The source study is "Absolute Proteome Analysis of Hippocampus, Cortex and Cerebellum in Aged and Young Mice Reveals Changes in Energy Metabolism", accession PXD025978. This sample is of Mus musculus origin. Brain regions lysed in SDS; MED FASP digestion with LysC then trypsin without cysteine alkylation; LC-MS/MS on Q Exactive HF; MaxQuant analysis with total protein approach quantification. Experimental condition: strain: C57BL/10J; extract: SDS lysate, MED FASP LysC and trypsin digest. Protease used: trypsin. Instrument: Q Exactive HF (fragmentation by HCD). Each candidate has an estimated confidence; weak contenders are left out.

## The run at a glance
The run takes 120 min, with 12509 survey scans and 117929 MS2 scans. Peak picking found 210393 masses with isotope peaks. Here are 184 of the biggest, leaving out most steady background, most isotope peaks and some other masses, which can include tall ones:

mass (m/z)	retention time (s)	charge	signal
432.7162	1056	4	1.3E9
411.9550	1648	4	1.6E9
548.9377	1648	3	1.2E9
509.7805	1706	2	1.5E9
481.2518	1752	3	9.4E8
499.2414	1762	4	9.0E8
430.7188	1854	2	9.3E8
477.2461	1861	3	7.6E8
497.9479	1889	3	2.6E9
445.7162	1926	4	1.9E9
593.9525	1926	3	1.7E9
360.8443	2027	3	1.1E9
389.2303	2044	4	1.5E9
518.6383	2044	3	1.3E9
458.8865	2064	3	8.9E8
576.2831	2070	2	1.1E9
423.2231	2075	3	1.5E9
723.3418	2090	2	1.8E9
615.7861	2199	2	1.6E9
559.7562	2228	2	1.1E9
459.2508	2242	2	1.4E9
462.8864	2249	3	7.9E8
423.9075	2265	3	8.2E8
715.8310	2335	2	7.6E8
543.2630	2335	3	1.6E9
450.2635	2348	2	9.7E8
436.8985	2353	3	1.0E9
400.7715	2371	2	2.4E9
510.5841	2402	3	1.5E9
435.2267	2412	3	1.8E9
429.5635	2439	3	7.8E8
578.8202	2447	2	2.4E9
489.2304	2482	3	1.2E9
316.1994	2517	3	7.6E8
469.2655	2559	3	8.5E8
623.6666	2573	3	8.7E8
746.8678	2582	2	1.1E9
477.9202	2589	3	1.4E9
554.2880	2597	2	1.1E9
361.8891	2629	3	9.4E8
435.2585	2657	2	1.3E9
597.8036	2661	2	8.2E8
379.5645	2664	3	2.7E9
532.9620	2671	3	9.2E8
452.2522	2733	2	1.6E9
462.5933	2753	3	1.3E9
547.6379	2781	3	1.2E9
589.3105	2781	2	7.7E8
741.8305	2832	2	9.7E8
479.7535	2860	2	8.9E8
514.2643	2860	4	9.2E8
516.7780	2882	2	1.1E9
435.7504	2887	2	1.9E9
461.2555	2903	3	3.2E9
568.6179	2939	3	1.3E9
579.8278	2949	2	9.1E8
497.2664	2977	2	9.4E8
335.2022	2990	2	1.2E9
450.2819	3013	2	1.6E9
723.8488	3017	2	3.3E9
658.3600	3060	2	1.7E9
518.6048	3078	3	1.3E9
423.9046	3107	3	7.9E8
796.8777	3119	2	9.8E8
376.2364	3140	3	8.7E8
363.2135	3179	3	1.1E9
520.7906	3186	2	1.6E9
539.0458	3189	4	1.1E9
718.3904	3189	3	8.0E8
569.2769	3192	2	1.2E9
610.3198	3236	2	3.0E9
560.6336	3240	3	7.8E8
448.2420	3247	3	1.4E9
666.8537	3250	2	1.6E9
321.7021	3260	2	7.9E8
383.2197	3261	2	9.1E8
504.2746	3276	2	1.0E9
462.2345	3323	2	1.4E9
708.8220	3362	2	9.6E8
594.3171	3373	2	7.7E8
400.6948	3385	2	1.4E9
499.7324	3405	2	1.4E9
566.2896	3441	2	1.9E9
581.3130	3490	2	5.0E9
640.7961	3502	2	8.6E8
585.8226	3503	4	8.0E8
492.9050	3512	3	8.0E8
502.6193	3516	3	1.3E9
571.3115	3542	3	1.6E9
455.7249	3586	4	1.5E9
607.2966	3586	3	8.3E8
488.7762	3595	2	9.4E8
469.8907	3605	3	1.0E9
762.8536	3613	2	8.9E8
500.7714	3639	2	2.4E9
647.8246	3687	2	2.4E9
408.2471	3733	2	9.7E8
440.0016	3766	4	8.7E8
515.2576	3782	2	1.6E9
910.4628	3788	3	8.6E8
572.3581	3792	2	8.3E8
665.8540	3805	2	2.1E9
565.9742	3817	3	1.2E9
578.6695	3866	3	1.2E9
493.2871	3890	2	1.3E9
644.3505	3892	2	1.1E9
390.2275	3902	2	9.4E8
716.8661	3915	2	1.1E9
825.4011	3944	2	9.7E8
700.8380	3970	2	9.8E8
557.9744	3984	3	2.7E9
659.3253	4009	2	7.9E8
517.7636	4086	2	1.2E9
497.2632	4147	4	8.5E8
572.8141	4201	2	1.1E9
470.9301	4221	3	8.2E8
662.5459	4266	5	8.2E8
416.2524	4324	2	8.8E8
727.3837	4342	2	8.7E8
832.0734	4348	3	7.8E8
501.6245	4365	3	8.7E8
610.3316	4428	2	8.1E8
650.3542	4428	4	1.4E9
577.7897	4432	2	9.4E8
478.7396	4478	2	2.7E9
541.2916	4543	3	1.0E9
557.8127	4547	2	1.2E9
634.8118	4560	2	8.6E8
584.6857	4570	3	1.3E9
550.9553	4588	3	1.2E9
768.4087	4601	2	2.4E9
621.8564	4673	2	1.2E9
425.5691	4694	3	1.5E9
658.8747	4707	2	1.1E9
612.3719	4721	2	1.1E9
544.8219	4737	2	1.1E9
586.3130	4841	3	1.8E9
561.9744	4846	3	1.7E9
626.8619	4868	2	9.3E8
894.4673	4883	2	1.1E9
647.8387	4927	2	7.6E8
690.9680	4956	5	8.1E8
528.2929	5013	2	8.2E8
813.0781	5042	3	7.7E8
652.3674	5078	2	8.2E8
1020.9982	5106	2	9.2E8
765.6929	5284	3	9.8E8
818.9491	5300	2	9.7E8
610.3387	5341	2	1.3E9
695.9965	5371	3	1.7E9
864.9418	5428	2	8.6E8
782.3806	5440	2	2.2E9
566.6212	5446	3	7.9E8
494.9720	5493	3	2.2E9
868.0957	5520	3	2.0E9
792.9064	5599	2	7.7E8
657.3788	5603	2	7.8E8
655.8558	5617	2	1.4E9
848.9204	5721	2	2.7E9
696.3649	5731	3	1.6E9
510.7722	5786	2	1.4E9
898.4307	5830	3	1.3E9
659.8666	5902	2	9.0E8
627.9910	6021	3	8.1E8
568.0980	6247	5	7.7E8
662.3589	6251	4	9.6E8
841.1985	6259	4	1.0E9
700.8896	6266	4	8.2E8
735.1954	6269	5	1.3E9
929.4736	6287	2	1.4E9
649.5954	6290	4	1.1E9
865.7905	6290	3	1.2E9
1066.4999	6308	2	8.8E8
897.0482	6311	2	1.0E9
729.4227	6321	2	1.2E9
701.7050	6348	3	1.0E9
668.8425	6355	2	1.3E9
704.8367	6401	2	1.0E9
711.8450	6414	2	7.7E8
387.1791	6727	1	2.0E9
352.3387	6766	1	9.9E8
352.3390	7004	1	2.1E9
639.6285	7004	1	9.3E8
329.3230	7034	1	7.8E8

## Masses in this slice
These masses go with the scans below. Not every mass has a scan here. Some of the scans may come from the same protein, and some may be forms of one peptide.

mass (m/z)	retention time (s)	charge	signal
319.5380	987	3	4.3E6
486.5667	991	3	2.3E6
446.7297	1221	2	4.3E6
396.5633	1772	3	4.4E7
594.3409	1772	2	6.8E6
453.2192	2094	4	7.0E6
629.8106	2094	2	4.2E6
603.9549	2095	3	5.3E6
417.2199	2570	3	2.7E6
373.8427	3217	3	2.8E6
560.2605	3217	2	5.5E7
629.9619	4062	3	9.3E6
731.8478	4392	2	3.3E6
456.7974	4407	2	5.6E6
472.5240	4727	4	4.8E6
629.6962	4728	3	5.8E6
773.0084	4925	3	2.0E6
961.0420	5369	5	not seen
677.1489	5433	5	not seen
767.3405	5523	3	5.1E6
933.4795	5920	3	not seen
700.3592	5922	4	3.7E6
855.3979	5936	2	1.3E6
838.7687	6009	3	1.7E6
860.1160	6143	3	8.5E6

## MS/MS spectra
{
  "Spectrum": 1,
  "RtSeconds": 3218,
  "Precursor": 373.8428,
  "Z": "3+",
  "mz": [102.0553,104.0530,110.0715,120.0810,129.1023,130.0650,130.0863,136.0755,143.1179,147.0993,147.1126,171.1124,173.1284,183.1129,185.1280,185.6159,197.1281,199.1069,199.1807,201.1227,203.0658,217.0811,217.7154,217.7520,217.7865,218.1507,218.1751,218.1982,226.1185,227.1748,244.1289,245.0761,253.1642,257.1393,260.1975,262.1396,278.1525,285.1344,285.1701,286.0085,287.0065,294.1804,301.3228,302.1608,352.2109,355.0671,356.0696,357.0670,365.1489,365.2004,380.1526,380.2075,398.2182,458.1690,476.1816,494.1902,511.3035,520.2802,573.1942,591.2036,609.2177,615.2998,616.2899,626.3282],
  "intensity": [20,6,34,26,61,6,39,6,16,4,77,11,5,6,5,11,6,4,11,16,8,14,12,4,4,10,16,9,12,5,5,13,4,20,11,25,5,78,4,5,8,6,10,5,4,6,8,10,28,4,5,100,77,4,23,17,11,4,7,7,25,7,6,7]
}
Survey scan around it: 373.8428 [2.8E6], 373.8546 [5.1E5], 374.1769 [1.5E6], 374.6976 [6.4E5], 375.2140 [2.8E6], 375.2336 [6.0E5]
Call: HFILDECDK
Confidence in the match: secure
Protein: Spliceosome RNA helicase Ddx39b (Ddx39b, Q9Z1N5)
Peak labels: 102.0553 = immonium E, 110.0715 = immonium H, 120.0810 = immonium F, 129.1023 = y1-H2O, 130.0863 = y1-NH3, 147.1126 = y1, 199.1807 = internal IL-CO, 217.0811 = internal DE-CO, 227.1748 = internal IL, 244.1289 = y2-H2O, 245.0761 = internal DE, 257.1393 = a2, 262.1396 = y2, 285.1344 = b2, 365.1489 = y3, 380.2075 = b3-H2O, 398.2182 = b3, 476.1816 = y4-H2O, 494.1902 = y4, 511.3035 = b4, 591.2036 = y5-H2O, 609.2177 = y5, 626.3282 = b5

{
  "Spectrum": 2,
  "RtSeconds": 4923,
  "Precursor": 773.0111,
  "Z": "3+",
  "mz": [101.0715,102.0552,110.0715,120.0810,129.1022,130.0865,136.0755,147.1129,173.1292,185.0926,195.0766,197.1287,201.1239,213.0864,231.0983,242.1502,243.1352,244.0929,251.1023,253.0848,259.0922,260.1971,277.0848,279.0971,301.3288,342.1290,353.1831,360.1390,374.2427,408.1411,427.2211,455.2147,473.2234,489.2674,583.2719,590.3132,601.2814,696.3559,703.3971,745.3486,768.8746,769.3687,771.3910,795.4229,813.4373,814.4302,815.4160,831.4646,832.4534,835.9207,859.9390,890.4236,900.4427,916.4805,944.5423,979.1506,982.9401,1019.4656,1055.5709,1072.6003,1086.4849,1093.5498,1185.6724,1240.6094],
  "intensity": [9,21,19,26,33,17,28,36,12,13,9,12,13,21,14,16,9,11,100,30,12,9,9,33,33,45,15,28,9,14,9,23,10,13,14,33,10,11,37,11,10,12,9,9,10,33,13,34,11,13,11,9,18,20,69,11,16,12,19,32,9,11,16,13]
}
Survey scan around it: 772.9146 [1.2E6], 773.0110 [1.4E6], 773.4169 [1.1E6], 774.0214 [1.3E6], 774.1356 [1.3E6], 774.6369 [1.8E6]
Call: DYEEYGPSICRHNPVFGVM(ox)S via the M+1 peak
Confidence in the match: uncertain
Protein: Actin-related protein 3B (Actr3b, Q641P0), if the peptide is right
Peak labels: 102.0552 = immonium E, 110.0715 = immonium H, 120.0810 = immonium F, 136.0755 = immonium Y, 251.1023 = a2, 253.0848 = y2, 279.0971 = b2, 408.1411 = b3, 890.4236 = y16++, 982.9401 = b17++, 1019.4656 = y18++

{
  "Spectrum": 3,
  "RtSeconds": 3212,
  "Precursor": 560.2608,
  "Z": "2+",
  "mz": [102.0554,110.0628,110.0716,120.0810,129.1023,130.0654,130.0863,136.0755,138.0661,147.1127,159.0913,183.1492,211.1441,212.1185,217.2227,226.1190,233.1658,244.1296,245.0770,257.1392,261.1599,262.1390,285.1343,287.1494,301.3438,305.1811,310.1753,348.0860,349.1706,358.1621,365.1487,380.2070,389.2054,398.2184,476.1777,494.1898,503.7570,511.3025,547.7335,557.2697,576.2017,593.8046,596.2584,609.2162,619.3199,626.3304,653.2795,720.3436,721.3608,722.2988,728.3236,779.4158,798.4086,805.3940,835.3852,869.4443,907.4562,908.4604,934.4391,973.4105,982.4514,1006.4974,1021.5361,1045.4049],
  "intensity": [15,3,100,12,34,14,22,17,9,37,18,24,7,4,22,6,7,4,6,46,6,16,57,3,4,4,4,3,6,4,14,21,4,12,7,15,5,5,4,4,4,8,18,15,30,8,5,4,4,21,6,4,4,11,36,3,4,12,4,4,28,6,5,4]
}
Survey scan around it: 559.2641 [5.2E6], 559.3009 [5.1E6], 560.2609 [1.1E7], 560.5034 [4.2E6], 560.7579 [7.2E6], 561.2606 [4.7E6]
The same neutral mass as scan 1, at another charge and at about the same time. Recurring here: that scan's b3, b4, b5, y1, y2, y3, y4 and y5.
Call: HFILDECDK
Confidence in the match: secure
Protein: Spliceosome RNA helicase Ddx39b (Ddx39b, Q9Z1N5)
Peak labels: 102.0554 = immonium E, 110.0716 = immonium H, 120.0810 = immonium F, 129.1023 = y1-H2O, 130.0863 = y1-NH3, 147.1127 = y1, 233.1658 = internal FI-CO, 244.1296 = y2-H2O, 245.0770 = internal DE, 257.1392 = a2, 261.1599 = internal FI, 262.1390 = y2, 285.1343 = b2, 348.0860 = internal DEC, 358.1621 = internal LDE, 365.1487 = y3, 380.2070 = b3-H2O, 398.2184 = b3, 476.1777 = y4-H2O, 494.1898 = y4, 511.3025 = b4, 609.2162 = y5, 626.3304 = b5, 722.2988 = y6, 835.3852 = y7, 973.4105 = b8, 982.4514 = y8
Apparently also in the isolation window: FRSLDWENPTEREDDSDK [z=4] - 349.1706 = y3, 619.3199 = b5, 805.3940 = b6, 934.4391 = b7

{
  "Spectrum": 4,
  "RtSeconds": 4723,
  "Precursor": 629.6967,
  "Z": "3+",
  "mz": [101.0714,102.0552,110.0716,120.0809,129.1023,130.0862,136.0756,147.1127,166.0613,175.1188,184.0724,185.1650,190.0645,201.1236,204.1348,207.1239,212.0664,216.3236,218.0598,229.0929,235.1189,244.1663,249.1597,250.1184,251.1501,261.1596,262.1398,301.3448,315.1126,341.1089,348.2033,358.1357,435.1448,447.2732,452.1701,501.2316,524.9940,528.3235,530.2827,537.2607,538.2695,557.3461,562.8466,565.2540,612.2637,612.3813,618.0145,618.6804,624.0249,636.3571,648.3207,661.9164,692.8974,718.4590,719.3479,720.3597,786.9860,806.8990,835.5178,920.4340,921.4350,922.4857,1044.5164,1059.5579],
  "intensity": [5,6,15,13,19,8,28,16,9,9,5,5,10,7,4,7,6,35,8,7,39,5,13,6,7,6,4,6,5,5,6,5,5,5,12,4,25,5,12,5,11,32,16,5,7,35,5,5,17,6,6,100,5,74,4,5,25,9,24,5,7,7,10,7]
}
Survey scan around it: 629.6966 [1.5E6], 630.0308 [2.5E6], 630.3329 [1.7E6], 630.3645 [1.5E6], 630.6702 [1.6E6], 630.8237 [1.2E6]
Call: NCPHIVVGTPGRILALAR
Confidence in the match: probable
Protein: Spliceosome RNA helicase Ddx39b (Ddx39b, Q9Z1N5)
Peak labels: 110.0716 = immonium H, 175.1188 = y1, 190.0645 = a2, 207.1239 = internal PH-CO, 218.0598 = b2, 235.1189 = internal PH, 251.1501 = internal HI, 315.1126 = b3, 348.2033 = internal PHI, 435.1448 = b4-NH3, 447.2732 = internal PHIV, 452.1701 = b4, 524.9940 = y15+++, 537.2607 = a5, 538.2695 = b11++, 557.3461 = y16+++, 562.8466 = y11++, 565.2540 = b5, 612.3813 = y12++, 624.0249 = p-NH3+++, 661.9164 = y13++, 718.4590 = y14++, 786.9860 = y15++, 835.5178 = y16++

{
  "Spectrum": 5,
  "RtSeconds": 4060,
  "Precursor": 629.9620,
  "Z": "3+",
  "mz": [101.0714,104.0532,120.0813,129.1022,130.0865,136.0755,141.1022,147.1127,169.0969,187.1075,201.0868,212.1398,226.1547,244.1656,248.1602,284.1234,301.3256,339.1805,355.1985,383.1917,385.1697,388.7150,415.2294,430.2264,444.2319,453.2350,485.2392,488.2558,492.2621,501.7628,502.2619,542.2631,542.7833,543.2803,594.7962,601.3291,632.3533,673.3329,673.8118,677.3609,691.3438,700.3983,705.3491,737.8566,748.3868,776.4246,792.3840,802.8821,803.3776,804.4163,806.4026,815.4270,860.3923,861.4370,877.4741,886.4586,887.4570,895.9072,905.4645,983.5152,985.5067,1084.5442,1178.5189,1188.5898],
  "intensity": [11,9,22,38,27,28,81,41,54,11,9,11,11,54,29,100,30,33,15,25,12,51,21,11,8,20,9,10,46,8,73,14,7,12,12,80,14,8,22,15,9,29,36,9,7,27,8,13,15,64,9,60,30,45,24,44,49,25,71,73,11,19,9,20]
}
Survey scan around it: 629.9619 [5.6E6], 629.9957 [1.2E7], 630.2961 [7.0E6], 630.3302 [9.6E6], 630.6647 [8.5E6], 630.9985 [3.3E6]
Call: PADMQNFGLRTDMYTK
Confidence in the match: secure
Protein: SWI/SNF complex subunit SMARCC2 (Smarcc2, Q6PDG5)
Peak labels: 101.0714 = immonium Q, 104.0532 = immonium M, 120.0813 = immonium F, 129.1022 = y1-H2O, 130.0865 = y1-NH3, 136.0755 = immonium Y, 141.1022 = a2, 147.1127 = y1, 169.0969 = b2, 248.1602 = y2, 284.1234 = b3, 542.2631 = y4, 673.3329 = y11++, 673.8118 = b12++, 802.8821 = y13++, 803.3776 = y13++ iso1, 860.3923 = y14++, 895.9072 = y15++, 1084.5442 = y9

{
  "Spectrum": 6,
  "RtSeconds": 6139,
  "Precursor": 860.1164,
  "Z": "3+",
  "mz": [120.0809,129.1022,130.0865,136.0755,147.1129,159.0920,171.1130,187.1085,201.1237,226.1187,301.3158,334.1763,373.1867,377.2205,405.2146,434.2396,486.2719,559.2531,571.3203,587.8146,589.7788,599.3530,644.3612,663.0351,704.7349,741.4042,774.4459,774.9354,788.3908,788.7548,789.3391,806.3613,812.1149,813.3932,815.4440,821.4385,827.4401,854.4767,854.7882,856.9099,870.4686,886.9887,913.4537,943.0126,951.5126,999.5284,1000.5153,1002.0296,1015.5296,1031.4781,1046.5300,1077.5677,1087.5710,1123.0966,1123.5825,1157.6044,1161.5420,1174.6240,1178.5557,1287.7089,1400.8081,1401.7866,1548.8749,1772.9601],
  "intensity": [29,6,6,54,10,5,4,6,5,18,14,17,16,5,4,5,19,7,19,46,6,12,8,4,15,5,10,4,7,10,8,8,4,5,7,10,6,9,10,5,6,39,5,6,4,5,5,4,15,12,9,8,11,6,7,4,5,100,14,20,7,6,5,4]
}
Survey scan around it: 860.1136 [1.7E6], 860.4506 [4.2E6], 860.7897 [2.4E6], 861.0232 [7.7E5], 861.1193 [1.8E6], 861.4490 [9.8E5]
Call: LGYAGNTEPQFIIPSCIAIRESAK
Confidence in the match: secure
Protein: Actin-related protein 3B (Actr3b, Q641P0)
Peak labels: 120.0809 = immonium F, 129.1022 = y1-H2O, 130.0865 = y1-NH3, 136.0755 = immonium Y, 147.1129 = y1, 171.1130 = b2, 201.1237 = y2-NH3, 226.1187 = internal PQ, 334.1763 = b3, 373.1867 = internal PQF, 377.2205 = a4, 405.2146 = b4, 486.2719 = internal PQFI, 559.2531 = b6-NH3, 587.8146 = y11++, 599.3530 = internal PQFII, 644.3612 = y12++, 774.4459 = y7, 789.3391 = b8-NH3, 806.3613 = b8, 886.9887 = y16++, 943.0126 = y17-NH3++, 951.5126 = y17++, 1002.0296 = y18++, 1031.4781 = b10, 1077.5677 = y10, 1087.5710 = y20++, 1123.0966 = y21++, 1157.6044 = y11-NH3, 1161.5420 = b11-NH3, 1174.6240 = y11, 1178.5557 = b11, 1287.7089 = y12, 1400.8081 = y13, 1772.9601 = y16

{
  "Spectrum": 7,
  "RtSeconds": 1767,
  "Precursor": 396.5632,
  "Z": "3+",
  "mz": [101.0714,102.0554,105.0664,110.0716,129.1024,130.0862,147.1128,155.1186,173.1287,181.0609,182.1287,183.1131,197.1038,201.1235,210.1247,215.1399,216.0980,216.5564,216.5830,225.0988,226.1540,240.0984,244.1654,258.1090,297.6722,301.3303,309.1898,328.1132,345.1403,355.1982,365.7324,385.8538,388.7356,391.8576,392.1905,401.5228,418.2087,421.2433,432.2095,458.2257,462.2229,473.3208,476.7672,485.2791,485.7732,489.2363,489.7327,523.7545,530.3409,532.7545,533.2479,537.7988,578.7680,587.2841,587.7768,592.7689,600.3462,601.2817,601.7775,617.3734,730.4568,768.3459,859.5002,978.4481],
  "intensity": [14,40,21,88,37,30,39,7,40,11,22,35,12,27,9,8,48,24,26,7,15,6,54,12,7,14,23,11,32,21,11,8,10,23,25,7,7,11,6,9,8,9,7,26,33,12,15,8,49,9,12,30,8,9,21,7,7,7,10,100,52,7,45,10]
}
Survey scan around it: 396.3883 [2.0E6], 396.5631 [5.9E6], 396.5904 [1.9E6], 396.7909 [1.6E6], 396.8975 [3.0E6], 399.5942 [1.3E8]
Call: LSQELSGGRIK
Confidence in the match: secure
Protein: Actin-related protein 3B (Actr3b, Q641P0)
Peak labels: 101.0714 = immonium Q, 102.0554 = immonium E, 129.1024 = y1-H2O, 130.0862 = y1-NH3, 147.1128 = y1, 173.1287 = a2, 183.1131 = b2-H2O, 201.1235 = b2, 216.0980 = internal SQ, 240.0984 = internal QE-H2O, 258.1090 = internal QE, 309.1898 = y6++, 345.1403 = internal SQE, 365.7324 = y7++, 458.2257 = b4, 473.3208 = y4, 485.2791 = y9-H2O++, 485.7732 = y9-NH3++, 530.3409 = y5, 537.7988 = y10++, 600.3462 = y6-NH3, 617.3734 = y6, 730.4568 = y7, 859.5002 = y8

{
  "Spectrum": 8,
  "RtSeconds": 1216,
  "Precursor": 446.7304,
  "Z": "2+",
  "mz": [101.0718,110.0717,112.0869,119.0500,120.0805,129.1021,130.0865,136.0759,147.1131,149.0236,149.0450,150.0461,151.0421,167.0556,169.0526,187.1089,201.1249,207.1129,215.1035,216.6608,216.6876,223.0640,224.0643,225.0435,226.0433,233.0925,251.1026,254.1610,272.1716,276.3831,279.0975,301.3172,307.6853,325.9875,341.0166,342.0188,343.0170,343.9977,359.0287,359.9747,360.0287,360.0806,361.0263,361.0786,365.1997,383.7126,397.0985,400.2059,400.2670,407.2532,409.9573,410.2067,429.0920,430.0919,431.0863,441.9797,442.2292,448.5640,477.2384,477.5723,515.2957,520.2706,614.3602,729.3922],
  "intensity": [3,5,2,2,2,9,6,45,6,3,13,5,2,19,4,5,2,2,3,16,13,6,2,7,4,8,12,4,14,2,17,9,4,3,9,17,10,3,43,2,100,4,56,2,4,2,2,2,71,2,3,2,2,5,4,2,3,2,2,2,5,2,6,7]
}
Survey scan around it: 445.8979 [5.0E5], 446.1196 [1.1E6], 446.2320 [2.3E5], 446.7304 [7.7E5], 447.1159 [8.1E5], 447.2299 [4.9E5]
Call: YDVDPRK
Confidence in the match: secure
Protein: Actin-related protein 3B (Actr3b, Q641P0)
Peak labels: 112.0869 = immonium R-NH3, 129.1021 = y1-H2O, 130.0865 = y1-NH3, 136.0759 = immonium Y, 147.1131 = y1, 251.1026 = a2, 279.0975 = b2, 307.6853 = y5++, 365.1997 = y6++, 400.2670 = y3, 515.2957 = y4, 614.3602 = y5, 729.3922 = y6

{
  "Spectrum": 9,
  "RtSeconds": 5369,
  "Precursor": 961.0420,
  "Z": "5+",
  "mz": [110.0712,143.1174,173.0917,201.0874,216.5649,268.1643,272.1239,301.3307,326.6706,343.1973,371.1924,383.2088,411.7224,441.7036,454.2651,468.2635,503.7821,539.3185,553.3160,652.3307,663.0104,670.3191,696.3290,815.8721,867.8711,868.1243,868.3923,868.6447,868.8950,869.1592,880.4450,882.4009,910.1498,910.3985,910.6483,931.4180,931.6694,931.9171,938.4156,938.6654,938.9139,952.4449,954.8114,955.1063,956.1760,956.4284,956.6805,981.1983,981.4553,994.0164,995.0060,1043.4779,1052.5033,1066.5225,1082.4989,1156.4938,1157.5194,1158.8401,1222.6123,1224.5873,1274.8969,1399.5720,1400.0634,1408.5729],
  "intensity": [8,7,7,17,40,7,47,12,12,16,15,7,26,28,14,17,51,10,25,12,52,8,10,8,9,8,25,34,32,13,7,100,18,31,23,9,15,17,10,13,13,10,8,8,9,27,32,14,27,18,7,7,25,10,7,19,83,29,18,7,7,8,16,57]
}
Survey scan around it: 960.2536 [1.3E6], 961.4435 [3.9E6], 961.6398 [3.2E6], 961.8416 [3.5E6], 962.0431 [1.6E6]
Call: no confident match

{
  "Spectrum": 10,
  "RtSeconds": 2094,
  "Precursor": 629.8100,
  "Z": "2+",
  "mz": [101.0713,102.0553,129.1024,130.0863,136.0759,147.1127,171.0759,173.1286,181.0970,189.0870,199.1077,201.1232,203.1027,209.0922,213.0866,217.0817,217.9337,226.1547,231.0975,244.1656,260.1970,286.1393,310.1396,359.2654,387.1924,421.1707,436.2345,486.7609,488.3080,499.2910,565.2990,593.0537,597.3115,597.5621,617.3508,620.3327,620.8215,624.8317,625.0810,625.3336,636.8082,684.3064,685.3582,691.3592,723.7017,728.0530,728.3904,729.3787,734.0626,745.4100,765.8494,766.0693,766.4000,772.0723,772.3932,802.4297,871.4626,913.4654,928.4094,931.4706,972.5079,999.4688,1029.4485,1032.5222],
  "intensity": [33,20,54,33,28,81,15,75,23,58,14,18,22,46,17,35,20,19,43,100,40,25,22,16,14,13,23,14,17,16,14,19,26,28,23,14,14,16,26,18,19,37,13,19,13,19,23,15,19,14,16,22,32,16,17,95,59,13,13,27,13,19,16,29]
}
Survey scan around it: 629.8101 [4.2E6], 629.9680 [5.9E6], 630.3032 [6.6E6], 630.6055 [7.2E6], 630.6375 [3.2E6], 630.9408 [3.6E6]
Call: EPTEGQEEVLK
Confidence in the match: secure
Protein: SWI/SNF complex subunit SMARCC2 (Smarcc2, Q6PDG5)
Peak labels: 101.0713 = immonium Q, 102.0553 = a1, 129.1024 = y1-H2O, 130.0863 = y1-NH3, 147.1127 = y1, 199.1077 = a2, 209.0922 = b2-H2O, 260.1970 = y2, 310.1396 = b3-H2O, 359.2654 = y3, 488.3080 = y4, 617.3508 = y5, 745.4100 = y6, 802.4297 = y7, 913.4654 = y8-H2O, 931.4706 = y8, 1032.5222 = y9

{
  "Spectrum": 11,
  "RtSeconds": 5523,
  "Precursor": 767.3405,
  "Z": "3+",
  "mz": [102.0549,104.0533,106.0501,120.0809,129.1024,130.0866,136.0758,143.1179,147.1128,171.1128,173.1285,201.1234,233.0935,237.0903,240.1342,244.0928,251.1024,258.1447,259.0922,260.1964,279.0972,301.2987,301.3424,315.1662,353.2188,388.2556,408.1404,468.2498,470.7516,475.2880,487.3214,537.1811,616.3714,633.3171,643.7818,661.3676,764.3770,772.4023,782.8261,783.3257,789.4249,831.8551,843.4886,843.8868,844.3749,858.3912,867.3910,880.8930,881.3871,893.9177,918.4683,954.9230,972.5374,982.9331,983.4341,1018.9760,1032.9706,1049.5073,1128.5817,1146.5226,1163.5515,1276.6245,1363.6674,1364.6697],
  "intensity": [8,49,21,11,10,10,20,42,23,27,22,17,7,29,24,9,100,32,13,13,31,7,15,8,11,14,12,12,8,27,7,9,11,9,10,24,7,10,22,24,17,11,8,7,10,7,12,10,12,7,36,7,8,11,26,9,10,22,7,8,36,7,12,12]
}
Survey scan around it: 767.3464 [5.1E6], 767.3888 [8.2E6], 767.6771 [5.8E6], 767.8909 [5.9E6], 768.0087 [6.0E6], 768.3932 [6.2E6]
Call: DYEEYGPSICRHNPVFGVMS
Confidence in the match: probable
Protein: Actin-related protein 3B (Actr3b, Q641P0)
Peak labels: 102.0549 = immonium E, 104.0533 = immonium M, 106.0501 = y1, 120.0809 = immonium F, 136.0758 = immonium Y, 237.0903 = y2, 251.1024 = a2, 279.0972 = b2, 408.1404 = b3, 537.1811 = b4, 782.8261 = b13++, 783.3257 = b13++ iso1, 880.8930 = b15++, 881.3871 = b15++ iso1, 982.9331 = b17++
Apparently also in the isolation window: GISLNMEQWSQLK [z=2] - 147.1128 = y1, 171.1128 = b2, 258.1447 = b3, 260.1964 = y2, 388.2556 = y3, 475.2880 = y4, 661.3676 = y5, 789.4249 = y6, 918.4683 = y7, 1049.5073 = y8, 1146.5226 = b10, 1163.5515 = y9, 1363.6674 = y11

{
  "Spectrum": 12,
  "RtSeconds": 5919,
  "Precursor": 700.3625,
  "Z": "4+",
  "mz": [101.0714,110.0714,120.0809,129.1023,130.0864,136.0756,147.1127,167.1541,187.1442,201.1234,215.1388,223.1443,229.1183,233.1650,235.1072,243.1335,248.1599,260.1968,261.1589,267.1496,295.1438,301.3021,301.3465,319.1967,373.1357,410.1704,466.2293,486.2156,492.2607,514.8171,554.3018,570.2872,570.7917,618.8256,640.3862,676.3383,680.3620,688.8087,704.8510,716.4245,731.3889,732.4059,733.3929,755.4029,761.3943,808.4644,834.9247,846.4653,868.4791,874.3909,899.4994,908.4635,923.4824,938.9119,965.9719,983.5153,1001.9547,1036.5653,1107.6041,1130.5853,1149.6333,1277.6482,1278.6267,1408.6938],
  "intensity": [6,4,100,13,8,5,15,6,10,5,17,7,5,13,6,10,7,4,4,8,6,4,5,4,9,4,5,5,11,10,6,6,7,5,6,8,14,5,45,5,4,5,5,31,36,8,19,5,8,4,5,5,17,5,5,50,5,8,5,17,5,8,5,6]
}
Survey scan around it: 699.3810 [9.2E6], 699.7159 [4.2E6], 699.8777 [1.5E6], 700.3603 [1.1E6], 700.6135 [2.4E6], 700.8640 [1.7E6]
Call: VLRGVDDLDFFIGDEAIDKPTYATK
Confidence in the match: secure
Protein: Actin-related protein 3B (Actr3b, Q641P0)
Peak labels: 120.0809 = immonium F, 129.1023 = y1-H2O, 130.0864 = y1-NH3, 136.0756 = immonium Y, 147.1127 = y1, 201.1234 = internal DL-CO, 229.1183 = internal DL, 233.1650 = internal FI-CO, 235.1072 = internal YA, 248.1599 = y2, 261.1589 = internal FI, 267.1496 = internal FF-CO, 295.1438 = internal FF, 319.1967 = y3, 373.1357 = internal GDEA, 410.1704 = internal DFF, 492.2607 = b9++, 554.3018 = y10++, 618.8256 = y11++, 676.3383 = y12++, 680.3620 = y6, 704.8510 = y13++, 755.4029 = b7, 761.3943 = y14++, 808.4644 = y7, 834.9247 = y15++, 868.4791 = b8, 908.4635 = y16++, 923.4824 = y8, 965.9719 = y17++, 983.5153 = b9, 1036.5653 = y9, 1107.6041 = y10, 1130.5853 = b10, 1277.6482 = b11, 1408.6938 = y13

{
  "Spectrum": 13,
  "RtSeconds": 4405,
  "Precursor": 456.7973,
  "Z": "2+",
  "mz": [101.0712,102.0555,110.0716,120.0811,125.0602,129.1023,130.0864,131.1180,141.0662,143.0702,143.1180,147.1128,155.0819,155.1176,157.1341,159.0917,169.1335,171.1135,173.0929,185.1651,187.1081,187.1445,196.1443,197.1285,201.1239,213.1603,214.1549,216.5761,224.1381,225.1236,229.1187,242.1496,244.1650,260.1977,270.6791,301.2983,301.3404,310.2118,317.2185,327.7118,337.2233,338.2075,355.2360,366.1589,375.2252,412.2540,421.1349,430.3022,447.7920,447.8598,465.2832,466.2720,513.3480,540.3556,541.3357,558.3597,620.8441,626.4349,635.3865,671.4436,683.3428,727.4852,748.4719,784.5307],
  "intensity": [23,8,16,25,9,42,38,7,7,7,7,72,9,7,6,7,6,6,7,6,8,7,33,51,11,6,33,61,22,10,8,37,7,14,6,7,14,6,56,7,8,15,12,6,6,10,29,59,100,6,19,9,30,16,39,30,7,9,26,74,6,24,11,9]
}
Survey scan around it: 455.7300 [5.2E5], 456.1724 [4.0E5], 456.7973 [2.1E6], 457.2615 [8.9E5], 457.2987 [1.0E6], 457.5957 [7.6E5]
Call: QLLLAVQK
Confidence in the match: probable
Protein: Chromatin remodeling regulator CECR2 (Cecr2, E9Q2Z1)
Peak labels: 101.0712 = a1, 129.1023 = y1-H2O, 130.0864 = y1-NH3, 143.1180 = internal AV-CO, 147.1128 = y1, 171.1135 = internal AV, 214.1549 = a2, 224.1381 = b2-H2O, 225.1236 = b2-NH3, 242.1496 = b2, 327.7118 = y6-NH3++, 337.2233 = b3-H2O, 338.2075 = b3-NH3, 355.2360 = b3, 412.2540 = internal LAVQ, 447.7920 = p-H2O++, 541.3357 = y5-NH3, 558.3597 = y5, 671.4436 = y6, 748.4719 = b7-H2O, 784.5307 = y7

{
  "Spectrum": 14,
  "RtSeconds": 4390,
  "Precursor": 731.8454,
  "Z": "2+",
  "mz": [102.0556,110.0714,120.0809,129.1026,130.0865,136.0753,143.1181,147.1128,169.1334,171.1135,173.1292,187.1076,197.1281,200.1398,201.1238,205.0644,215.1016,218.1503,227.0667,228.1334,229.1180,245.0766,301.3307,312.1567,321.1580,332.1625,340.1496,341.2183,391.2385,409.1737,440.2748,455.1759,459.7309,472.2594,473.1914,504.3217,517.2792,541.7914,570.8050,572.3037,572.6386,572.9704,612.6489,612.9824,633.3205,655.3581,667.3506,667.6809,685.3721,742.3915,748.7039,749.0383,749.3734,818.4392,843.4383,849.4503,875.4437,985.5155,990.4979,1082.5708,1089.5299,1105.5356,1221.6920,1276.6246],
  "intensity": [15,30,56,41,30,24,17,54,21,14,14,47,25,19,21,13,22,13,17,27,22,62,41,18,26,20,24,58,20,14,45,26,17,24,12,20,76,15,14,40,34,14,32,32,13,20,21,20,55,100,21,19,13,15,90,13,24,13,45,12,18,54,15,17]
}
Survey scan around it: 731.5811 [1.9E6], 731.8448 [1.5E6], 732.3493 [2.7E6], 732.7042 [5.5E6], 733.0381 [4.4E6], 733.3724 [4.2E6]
Call: EDIDFTGPAPVCAK
Confidence in the match: secure
Protein: Probable leucine--tRNA ligase, mitochondrial (Lars2, Q8VDC0)
Peak labels: 102.0556 = a1, 120.0809 = immonium F, 129.1026 = y1-H2O, 130.0865 = y1-NH3, 147.1128 = y1, 169.1334 = internal PV-CO, 197.1281 = internal PV, 200.1398 = y2-H2O, 201.1238 = y2-NH3, 218.1503 = y2, 227.0667 = b2-H2O, 229.1180 = internal DI, 245.0766 = b2, 321.1580 = y3, 340.1496 = b3-H2O, 455.1759 = b4-H2O, 473.1914 = b4, 517.2792 = y5, 685.3721 = y7, 742.3915 = y8, 843.4383 = y9, 990.4979 = y10, 1105.5356 = y11

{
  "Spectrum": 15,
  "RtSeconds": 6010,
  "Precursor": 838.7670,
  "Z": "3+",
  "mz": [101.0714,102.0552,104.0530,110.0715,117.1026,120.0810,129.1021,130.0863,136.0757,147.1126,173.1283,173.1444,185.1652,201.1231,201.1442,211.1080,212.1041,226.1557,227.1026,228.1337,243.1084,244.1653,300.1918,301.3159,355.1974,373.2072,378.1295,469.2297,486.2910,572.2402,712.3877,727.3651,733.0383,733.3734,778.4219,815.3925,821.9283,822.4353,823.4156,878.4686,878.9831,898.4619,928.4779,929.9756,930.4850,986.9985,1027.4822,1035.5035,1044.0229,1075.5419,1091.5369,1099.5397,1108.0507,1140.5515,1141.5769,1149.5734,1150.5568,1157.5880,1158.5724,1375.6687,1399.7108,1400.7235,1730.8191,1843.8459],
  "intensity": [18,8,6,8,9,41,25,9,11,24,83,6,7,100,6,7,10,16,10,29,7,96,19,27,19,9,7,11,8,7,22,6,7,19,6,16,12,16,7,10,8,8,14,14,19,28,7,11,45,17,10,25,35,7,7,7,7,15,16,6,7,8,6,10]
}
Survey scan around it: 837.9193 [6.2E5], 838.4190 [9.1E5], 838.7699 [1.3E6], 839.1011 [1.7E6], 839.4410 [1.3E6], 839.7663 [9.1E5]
Call: SLVQNNCLSRPNIFLCPEIEPK
Confidence in the match: secure
Protein: SWI/SNF complex subunit SMARCC2 (Smarcc2, Q6PDG5)
Peak labels: 101.0714 = immonium Q, 102.0552 = immonium E, 120.0810 = immonium F, 129.1021 = y1-H2O, 130.0863 = y1-NH3, 147.1126 = y1, 173.1283 = a2, 201.1231 = b2, 212.1041 = internal PN, 226.1557 = y2-H2O, 227.1026 = internal PE, 228.1337 = internal VQ, 243.1084 = internal QN, 244.1653 = y2, 300.1918 = b3, 355.1974 = y3-H2O, 373.2072 = y3, 469.2297 = internal PEIE, 486.2910 = y4, 712.3877 = y6, 778.4219 = y13++, 815.3925 = y7, 821.9283 = y14++, 822.4353 = y14++ iso1, 878.4686 = y15++, 928.4779 = y8, 929.9756 = y16++, 930.4850 = y16++ iso1, 986.9985 = y17++, 1035.5035 = y18-NH3++, 1044.0229 = y18++, 1075.5419 = y9, 1099.5397 = y19-NH3++, 1108.0507 = y19++, 1157.5880 = y20++, 1399.7108 = y12, 1400.7235 = y12 iso1

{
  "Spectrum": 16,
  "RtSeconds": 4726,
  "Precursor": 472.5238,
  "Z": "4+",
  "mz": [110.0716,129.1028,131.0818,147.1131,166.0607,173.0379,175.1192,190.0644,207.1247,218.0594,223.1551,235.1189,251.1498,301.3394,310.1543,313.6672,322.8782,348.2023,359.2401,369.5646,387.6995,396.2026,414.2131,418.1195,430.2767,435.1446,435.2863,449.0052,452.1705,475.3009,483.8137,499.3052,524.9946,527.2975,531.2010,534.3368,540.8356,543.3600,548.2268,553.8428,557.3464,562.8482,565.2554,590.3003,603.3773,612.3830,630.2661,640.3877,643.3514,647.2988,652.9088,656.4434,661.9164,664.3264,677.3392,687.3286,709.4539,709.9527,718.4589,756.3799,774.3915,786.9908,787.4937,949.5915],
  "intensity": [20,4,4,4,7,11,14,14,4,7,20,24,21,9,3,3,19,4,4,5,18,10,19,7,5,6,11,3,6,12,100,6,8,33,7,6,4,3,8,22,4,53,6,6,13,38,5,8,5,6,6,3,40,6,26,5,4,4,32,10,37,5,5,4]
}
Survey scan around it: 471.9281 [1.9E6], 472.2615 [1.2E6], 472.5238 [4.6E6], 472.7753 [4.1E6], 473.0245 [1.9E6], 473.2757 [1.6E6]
The same neutral mass as scan 4, in a different charge state and at about the same time. Shared peaks include that scan's y1, y11++, y12++, y13++, y14++, y15++, y15+++ and y16+++.
Call: NCPHIVVGTPGRILALAR
Confidence in the match: secure
Protein: Spliceosome RNA helicase Ddx39b (Ddx39b, Q9Z1N5)
Peak labels: 110.0716 = immonium H, 175.1192 = y1, 190.0644 = a2, 207.1247 = internal PH-CO, 218.0594 = b2, 223.1551 = internal HI-CO, 235.1189 = internal PH, 251.1498 = internal HI, 322.8782 = y9+++, 348.2023 = internal PHI, 359.2401 = y3, 430.2767 = y4, 435.1446 = b4-NH3, 435.2863 = y8++, 452.1705 = b4, 475.3009 = y9-NH3++, 483.8137 = y9++, 524.9946 = y15+++, 534.3368 = y10++, 543.3600 = y5, 548.2268 = b5-NH3, 553.8428 = y11-H2O++, 557.3464 = y16+++, 562.8482 = y11++, 565.2554 = b5, 603.3773 = y12-H2O++, 612.3830 = y12++, 647.2988 = b6-NH3, 652.9088 = y13-H2O++, 656.4434 = y6, 661.9164 = y13++, 664.3264 = b6, 709.4539 = y14-H2O++, 709.9527 = y14-H2O++ iso1, 718.4589 = y14++, 786.9908 = y15++, 787.4937 = y15++ iso1, 949.5915 = y9-NH3

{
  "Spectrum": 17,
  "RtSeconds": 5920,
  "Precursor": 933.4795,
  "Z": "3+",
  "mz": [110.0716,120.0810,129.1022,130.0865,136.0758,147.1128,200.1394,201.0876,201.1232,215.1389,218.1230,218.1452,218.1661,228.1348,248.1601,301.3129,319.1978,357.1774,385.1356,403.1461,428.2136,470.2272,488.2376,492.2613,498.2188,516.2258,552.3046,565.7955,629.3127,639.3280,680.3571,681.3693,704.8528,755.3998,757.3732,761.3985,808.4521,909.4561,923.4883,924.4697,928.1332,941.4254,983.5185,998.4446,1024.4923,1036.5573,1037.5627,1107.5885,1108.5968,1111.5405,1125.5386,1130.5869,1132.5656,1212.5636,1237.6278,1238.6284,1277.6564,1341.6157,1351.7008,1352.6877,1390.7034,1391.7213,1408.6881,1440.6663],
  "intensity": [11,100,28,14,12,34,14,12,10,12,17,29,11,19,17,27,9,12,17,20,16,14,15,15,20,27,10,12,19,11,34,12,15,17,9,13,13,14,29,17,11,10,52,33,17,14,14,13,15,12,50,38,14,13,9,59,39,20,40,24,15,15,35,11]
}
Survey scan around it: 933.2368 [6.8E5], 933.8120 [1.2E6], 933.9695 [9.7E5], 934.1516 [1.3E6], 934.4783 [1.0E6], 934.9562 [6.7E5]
The same neutral mass as scan 12, in a different charge state and at about the same time. The peaks in common include that scan's y6, y7, y8, y9, y10, y13, y13++ and y14++.
Call: VLRGVDDLDFFIGDEAIDKPTYATK
Confidence in the match: secure
Protein: Actin-related protein 3B (Actr3b, Q641P0)
Peak labels: 120.0810 = immonium F, 129.1022 = y1-H2O, 130.0865 = y1-NH3, 136.0758 = immonium Y, 147.1128 = y1, 248.1601 = y2, 319.1978 = y3, 492.2613 = b9++, 565.7955 = b10++, 639.3280 = b11++, 680.3571 = y6, 704.8528 = y13++, 755.3998 = b7, 761.3985 = y14++, 808.4521 = y7, 923.4883 = y8, 983.5185 = b9, 1036.5573 = y9, 1037.5627 = y9 iso1, 1107.5885 = y10, 1108.5968 = y10 iso1, 1130.5869 = b10, 1277.6564 = b11, 1351.7008 = y12, 1390.7034 = y13-H2O, 1408.6881 = y13
Apparently also in the isolation window: EASDIILTDDNFSSIVK [z=2] - 201.0876 = b2, 403.1461 = b4, 516.2258 = b5, 629.3127 = b6, 1024.4923 = y9, 1125.5386 = y10, 1238.6284 = y11

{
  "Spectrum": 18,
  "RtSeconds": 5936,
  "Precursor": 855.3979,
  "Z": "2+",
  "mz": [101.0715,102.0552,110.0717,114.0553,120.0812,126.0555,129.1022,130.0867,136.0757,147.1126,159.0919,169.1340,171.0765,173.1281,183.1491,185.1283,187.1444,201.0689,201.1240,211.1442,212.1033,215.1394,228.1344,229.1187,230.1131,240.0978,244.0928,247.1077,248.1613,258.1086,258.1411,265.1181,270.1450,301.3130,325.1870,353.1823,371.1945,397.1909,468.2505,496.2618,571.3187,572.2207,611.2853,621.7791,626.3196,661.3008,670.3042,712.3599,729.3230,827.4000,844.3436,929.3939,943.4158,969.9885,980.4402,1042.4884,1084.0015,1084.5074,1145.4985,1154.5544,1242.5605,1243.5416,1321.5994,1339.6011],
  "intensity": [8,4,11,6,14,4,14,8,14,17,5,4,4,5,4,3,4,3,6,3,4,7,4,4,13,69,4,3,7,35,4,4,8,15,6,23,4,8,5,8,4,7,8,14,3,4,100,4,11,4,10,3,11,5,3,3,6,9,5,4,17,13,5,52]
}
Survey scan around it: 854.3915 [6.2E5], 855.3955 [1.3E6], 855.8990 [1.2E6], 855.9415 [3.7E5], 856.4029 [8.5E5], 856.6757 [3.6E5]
Call: (ac)-AGSLPPCVVDCGTGYTK
Confidence in the match: secure
Protein: Actin-related protein 3B (Actr3b, Q641P0)
Peak labels: 114.0553 = b1, 129.1022 = y1-H2O, 130.0867 = y1-NH3, 136.0757 = immonium Y, 147.1126 = y1, 171.0765 = b2, 173.1281 = internal SL-CO, 183.1491 = internal LP-CO, 201.0689 = internal PC, 201.1240 = internal SL, 211.1442 = internal LP, 230.1131 = a3, 240.0978 = b3-H2O, 247.1077 = internal YT-H2O, 248.1613 = y2, 258.1086 = b3, 265.1181 = internal YT, 353.1823 = b4-H2O, 371.1945 = b4, 397.1909 = internal PPCV, 468.2505 = b5, 496.2618 = internal PPCVV, 611.2853 = internal PPCVVD, 621.7791 = y12++, 626.3196 = y6, 661.3008 = y13-H2O++, 670.3042 = y13++, 729.3230 = y7, 844.3436 = y8, 943.4158 = y9, 1042.4884 = y10, 1145.4985 = y11, 1242.5605 = b13, 1321.5994 = y13-H2O, 1339.6011 = y13

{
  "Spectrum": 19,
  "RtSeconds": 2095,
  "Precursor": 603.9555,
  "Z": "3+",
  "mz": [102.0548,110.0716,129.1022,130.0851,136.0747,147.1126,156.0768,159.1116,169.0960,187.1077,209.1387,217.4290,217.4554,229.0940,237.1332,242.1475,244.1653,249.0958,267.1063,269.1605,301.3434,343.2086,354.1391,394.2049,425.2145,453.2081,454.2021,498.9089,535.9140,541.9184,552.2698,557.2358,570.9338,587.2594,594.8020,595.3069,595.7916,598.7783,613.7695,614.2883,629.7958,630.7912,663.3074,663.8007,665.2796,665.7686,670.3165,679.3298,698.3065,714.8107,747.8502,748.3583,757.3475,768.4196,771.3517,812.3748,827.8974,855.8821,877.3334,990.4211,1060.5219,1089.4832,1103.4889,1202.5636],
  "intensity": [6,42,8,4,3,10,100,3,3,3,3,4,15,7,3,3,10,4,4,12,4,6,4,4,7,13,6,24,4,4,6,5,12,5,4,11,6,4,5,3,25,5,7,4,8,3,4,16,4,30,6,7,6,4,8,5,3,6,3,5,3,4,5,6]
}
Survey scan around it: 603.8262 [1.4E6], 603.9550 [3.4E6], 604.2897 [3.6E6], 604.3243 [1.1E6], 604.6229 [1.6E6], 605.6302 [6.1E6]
Call: VSEHVGSRTQDECILH
Confidence in the match: secure
Protein: SWI/SNF complex subunit SMARCC2 (Smarcc2, Q6PDG5) (or a close relative)
Peak labels: 102.0548 = immonium E, 110.0716 = immonium H, 156.0768 = y1, 159.1116 = a2, 169.0960 = b2-H2O, 187.1077 = b2, 209.1387 = internal HV-CO, 237.1332 = internal HV, 249.0958 = internal EH-H2O, 267.1063 = internal EH, 269.1605 = y2, 354.1391 = internal SEH, 425.2145 = a4, 453.2081 = b4, 498.9089 = y13+++, 541.9184 = y14+++, 552.2698 = b5, 570.9338 = y15+++, 598.7783 = b11++, 614.2883 = y5, 629.7958 = y11++, 663.3074 = b12++, 670.3165 = y12-H2O++, 679.3298 = y12++, 714.8107 = b13++, 747.8502 = y13++, 748.3583 = y13++ iso1, 771.3517 = b14++, 812.3748 = y14++, 827.8974 = b15++, 855.8821 = y15++

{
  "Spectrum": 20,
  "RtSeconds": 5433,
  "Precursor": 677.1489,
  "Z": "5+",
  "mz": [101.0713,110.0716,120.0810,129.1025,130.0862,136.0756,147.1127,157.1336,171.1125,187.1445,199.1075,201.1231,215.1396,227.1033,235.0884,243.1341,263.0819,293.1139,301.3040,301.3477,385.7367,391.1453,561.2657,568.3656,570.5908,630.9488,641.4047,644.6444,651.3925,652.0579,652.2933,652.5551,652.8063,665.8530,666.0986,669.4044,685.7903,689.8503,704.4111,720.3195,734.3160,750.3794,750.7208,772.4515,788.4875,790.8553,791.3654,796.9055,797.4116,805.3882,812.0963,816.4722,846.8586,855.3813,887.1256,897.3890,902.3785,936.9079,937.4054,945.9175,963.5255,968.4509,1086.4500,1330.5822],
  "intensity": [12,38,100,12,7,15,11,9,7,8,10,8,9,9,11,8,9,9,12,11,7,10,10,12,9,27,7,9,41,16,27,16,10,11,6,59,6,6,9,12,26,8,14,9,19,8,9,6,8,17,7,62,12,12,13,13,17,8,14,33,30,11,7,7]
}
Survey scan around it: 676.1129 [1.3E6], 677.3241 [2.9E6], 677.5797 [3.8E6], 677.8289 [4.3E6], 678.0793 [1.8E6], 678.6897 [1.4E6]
Call: no peptide assigned

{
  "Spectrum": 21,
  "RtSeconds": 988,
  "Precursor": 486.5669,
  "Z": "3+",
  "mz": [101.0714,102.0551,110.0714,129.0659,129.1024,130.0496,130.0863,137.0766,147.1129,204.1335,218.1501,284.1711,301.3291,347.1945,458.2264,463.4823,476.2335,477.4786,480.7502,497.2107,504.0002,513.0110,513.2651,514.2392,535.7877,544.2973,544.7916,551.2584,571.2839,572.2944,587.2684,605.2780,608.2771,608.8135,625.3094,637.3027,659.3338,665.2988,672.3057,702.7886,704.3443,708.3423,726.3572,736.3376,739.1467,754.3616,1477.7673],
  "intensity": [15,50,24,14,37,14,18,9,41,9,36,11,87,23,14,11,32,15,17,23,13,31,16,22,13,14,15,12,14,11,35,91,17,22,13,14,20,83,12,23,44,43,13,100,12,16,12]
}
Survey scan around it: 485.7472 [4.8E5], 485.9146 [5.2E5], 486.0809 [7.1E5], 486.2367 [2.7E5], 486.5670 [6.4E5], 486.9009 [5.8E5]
Call: EPREGGGAVEEEAK
Confidence in the match: probable
Protein: SWI/SNF complex subunit SMARCC2 (Smarcc2, Q6PDG5)
Peak labels: 101.0714 = internal GA-CO, 102.0551 = a1, 129.0659 = internal GA, 129.1024 = y1-H2O, 130.0863 = y1-NH3, 147.1129 = y1, 218.1501 = y2, 347.1945 = y3, 458.2264 = y4-H2O, 476.2335 = y4, 551.2584 = b5-H2O, 587.2684 = y5-H2O, 605.2780 = y5, 608.2771 = b6-H2O, 665.2988 = b7-H2O, 704.3443 = y6, 726.3572 = a8, 736.3376 = b8-H2O, 754.3616 = b8

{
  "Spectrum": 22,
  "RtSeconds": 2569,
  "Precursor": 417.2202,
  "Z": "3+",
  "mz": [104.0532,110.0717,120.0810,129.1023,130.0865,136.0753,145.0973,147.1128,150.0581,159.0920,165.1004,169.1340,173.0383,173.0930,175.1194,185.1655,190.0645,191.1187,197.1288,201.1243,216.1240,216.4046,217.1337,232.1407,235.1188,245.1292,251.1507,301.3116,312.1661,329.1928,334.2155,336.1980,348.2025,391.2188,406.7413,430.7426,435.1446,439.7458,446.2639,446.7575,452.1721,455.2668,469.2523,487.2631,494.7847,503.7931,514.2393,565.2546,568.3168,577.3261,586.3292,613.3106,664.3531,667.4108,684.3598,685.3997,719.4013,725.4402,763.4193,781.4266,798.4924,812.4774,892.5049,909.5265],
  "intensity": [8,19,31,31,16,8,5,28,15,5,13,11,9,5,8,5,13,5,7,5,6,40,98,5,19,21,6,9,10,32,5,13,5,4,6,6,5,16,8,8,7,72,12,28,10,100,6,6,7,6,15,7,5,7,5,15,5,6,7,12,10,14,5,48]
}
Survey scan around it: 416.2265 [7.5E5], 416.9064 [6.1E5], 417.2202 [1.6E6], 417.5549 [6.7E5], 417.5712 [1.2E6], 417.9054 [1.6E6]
Against scan 16, the neutral mass is about 637.43 Da lighter. Shared peaks include scan 16's b4, b5 and y1. Moved by the same mass, divided by the ion's charge: that scan's y9++ to 165.1004 (y3++ here).
Call: NCPHIVVGTPGR
Confidence in the match: secure
Protein: Spliceosome RNA helicase Ddx39b (Ddx39b, Q9Z1N5)
Peak labels: 110.0717 = immonium H, 165.1004 = y3++, 175.1194 = y1, 190.0645 = a2, 232.1407 = y2, 312.1661 = y3-NH3, 329.1928 = y3, 348.2025 = internal PHI, 435.1446 = b4-NH3, 452.1721 = b4, 469.2523 = y5-H2O, 487.2631 = y5, 565.2546 = b5, 586.3292 = y6, 685.3997 = y7

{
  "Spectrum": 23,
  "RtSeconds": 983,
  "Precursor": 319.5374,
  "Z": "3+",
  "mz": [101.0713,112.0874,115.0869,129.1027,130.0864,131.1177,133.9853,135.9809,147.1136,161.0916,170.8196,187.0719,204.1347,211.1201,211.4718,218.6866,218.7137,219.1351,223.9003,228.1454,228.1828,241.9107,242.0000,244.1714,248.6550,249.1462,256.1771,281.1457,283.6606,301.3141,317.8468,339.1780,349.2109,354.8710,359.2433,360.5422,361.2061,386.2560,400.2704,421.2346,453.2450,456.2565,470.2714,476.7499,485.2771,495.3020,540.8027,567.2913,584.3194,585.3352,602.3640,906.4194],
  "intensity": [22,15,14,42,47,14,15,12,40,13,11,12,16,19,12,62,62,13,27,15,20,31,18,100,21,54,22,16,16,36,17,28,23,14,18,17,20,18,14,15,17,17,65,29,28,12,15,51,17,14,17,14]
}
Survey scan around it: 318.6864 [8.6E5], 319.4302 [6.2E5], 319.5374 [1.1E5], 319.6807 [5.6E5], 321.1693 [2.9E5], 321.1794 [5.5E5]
Call: RVVDARLK
Confidence in the match: secure
Protein: Actin-related protein 3B (Actr3b, Q641P0)
Peak labels: 112.0874 = immonium R-NH3, 129.1027 = y1-H2O, 130.0864 = y1-NH3, 147.1136 = y1, 228.1828 = a2, 244.1714 = y4++, 256.1771 = b2, 349.2109 = b6++, 453.2450 = b4-NH3, 456.2565 = internal DARL, 470.2714 = b4, 585.3352 = y5-NH3, 602.3640 = y5

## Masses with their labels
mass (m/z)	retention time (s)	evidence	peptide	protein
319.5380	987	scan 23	RVVDARLK	Actr3b
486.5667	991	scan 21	EPREGGGAVEEEAK	Smarcc2
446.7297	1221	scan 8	YDVDPRK	Actr3b
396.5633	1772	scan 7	LSQELSGGRIK	Actr3b
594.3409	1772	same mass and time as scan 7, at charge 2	LSQELSGGRIK	Actr3b
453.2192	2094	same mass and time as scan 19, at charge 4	VSEHVGSRTQDECILH	Smarcc2 (or a close relative)
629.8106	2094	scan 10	EPTEGQEEVLK	Smarcc2
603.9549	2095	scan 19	VSEHVGSRTQDECILH	Smarcc2 (or a close relative)
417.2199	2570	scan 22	NCPHIVVGTPGR	Ddx39b
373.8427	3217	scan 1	HFILDECDK	Ddx39b
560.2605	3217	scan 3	HFILDECDK	Ddx39b
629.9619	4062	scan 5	PADMQNFGLRTDMYTK	Smarcc2
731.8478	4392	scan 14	EDIDFTGPAPVCAK	Lars2
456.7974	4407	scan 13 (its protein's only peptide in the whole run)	QLLLAVQK	Cecr2 (rests on one peptide)
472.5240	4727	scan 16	NCPHIVVGTPGRILALAR	Ddx39b
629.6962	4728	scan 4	NCPHIVVGTPGRILALAR	Ddx39b
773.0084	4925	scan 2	DYEEYGPSICRHNPVFGVM(ox)S via the M+1 peak (only a guess)	Actr3b, if the peptide is right
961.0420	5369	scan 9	unlabelled	-
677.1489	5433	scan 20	unlabelled	-
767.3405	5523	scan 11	DYEEYGPSICRHNPVFGVMS	Actr3b
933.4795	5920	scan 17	VLRGVDDLDFFIGDEAIDKPTYATK	Actr3b
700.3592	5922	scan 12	VLRGVDDLDFFIGDEAIDKPTYATK	Actr3b
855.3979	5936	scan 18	(ac)-AGSLPPCVVDCGTGYTK	Actr3b
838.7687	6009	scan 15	SLVQNNCLSRPNIFLCPEIEPK	Smarcc2
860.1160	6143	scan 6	LGYAGNTEPQFIIPSCIAIRESAK	Actr3b

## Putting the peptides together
- Scans 1, 3, 4, 16 and 22: 3 peptides of Spliceosome RNA helicase Ddx39b (Ddx39b, Q9Z1N5). These scans cover residues 164-181 and 192-200 of its 428 residues.
- Scans 5, 10, 15, 19 and 21: 5 peptides of SWI/SNF complex subunit SMARCC2 (Smarcc2, Q6PDG5). These scans cover residues 130-151, 569-584, 623-638, 774-787 and 826-836 of its 1213 residues. 1 of the peptides could also come from a close relative.
- Scans 6, 7, 8, 11, 12, 17, 18 and 23: 7 peptides of Actin-related protein 3B (Actr3b, Q641P0). These scans cover residues 2-42, 51-75, 245-251, 341-359 and 399-418 of its 418 residues. Scan 2 may belong here too.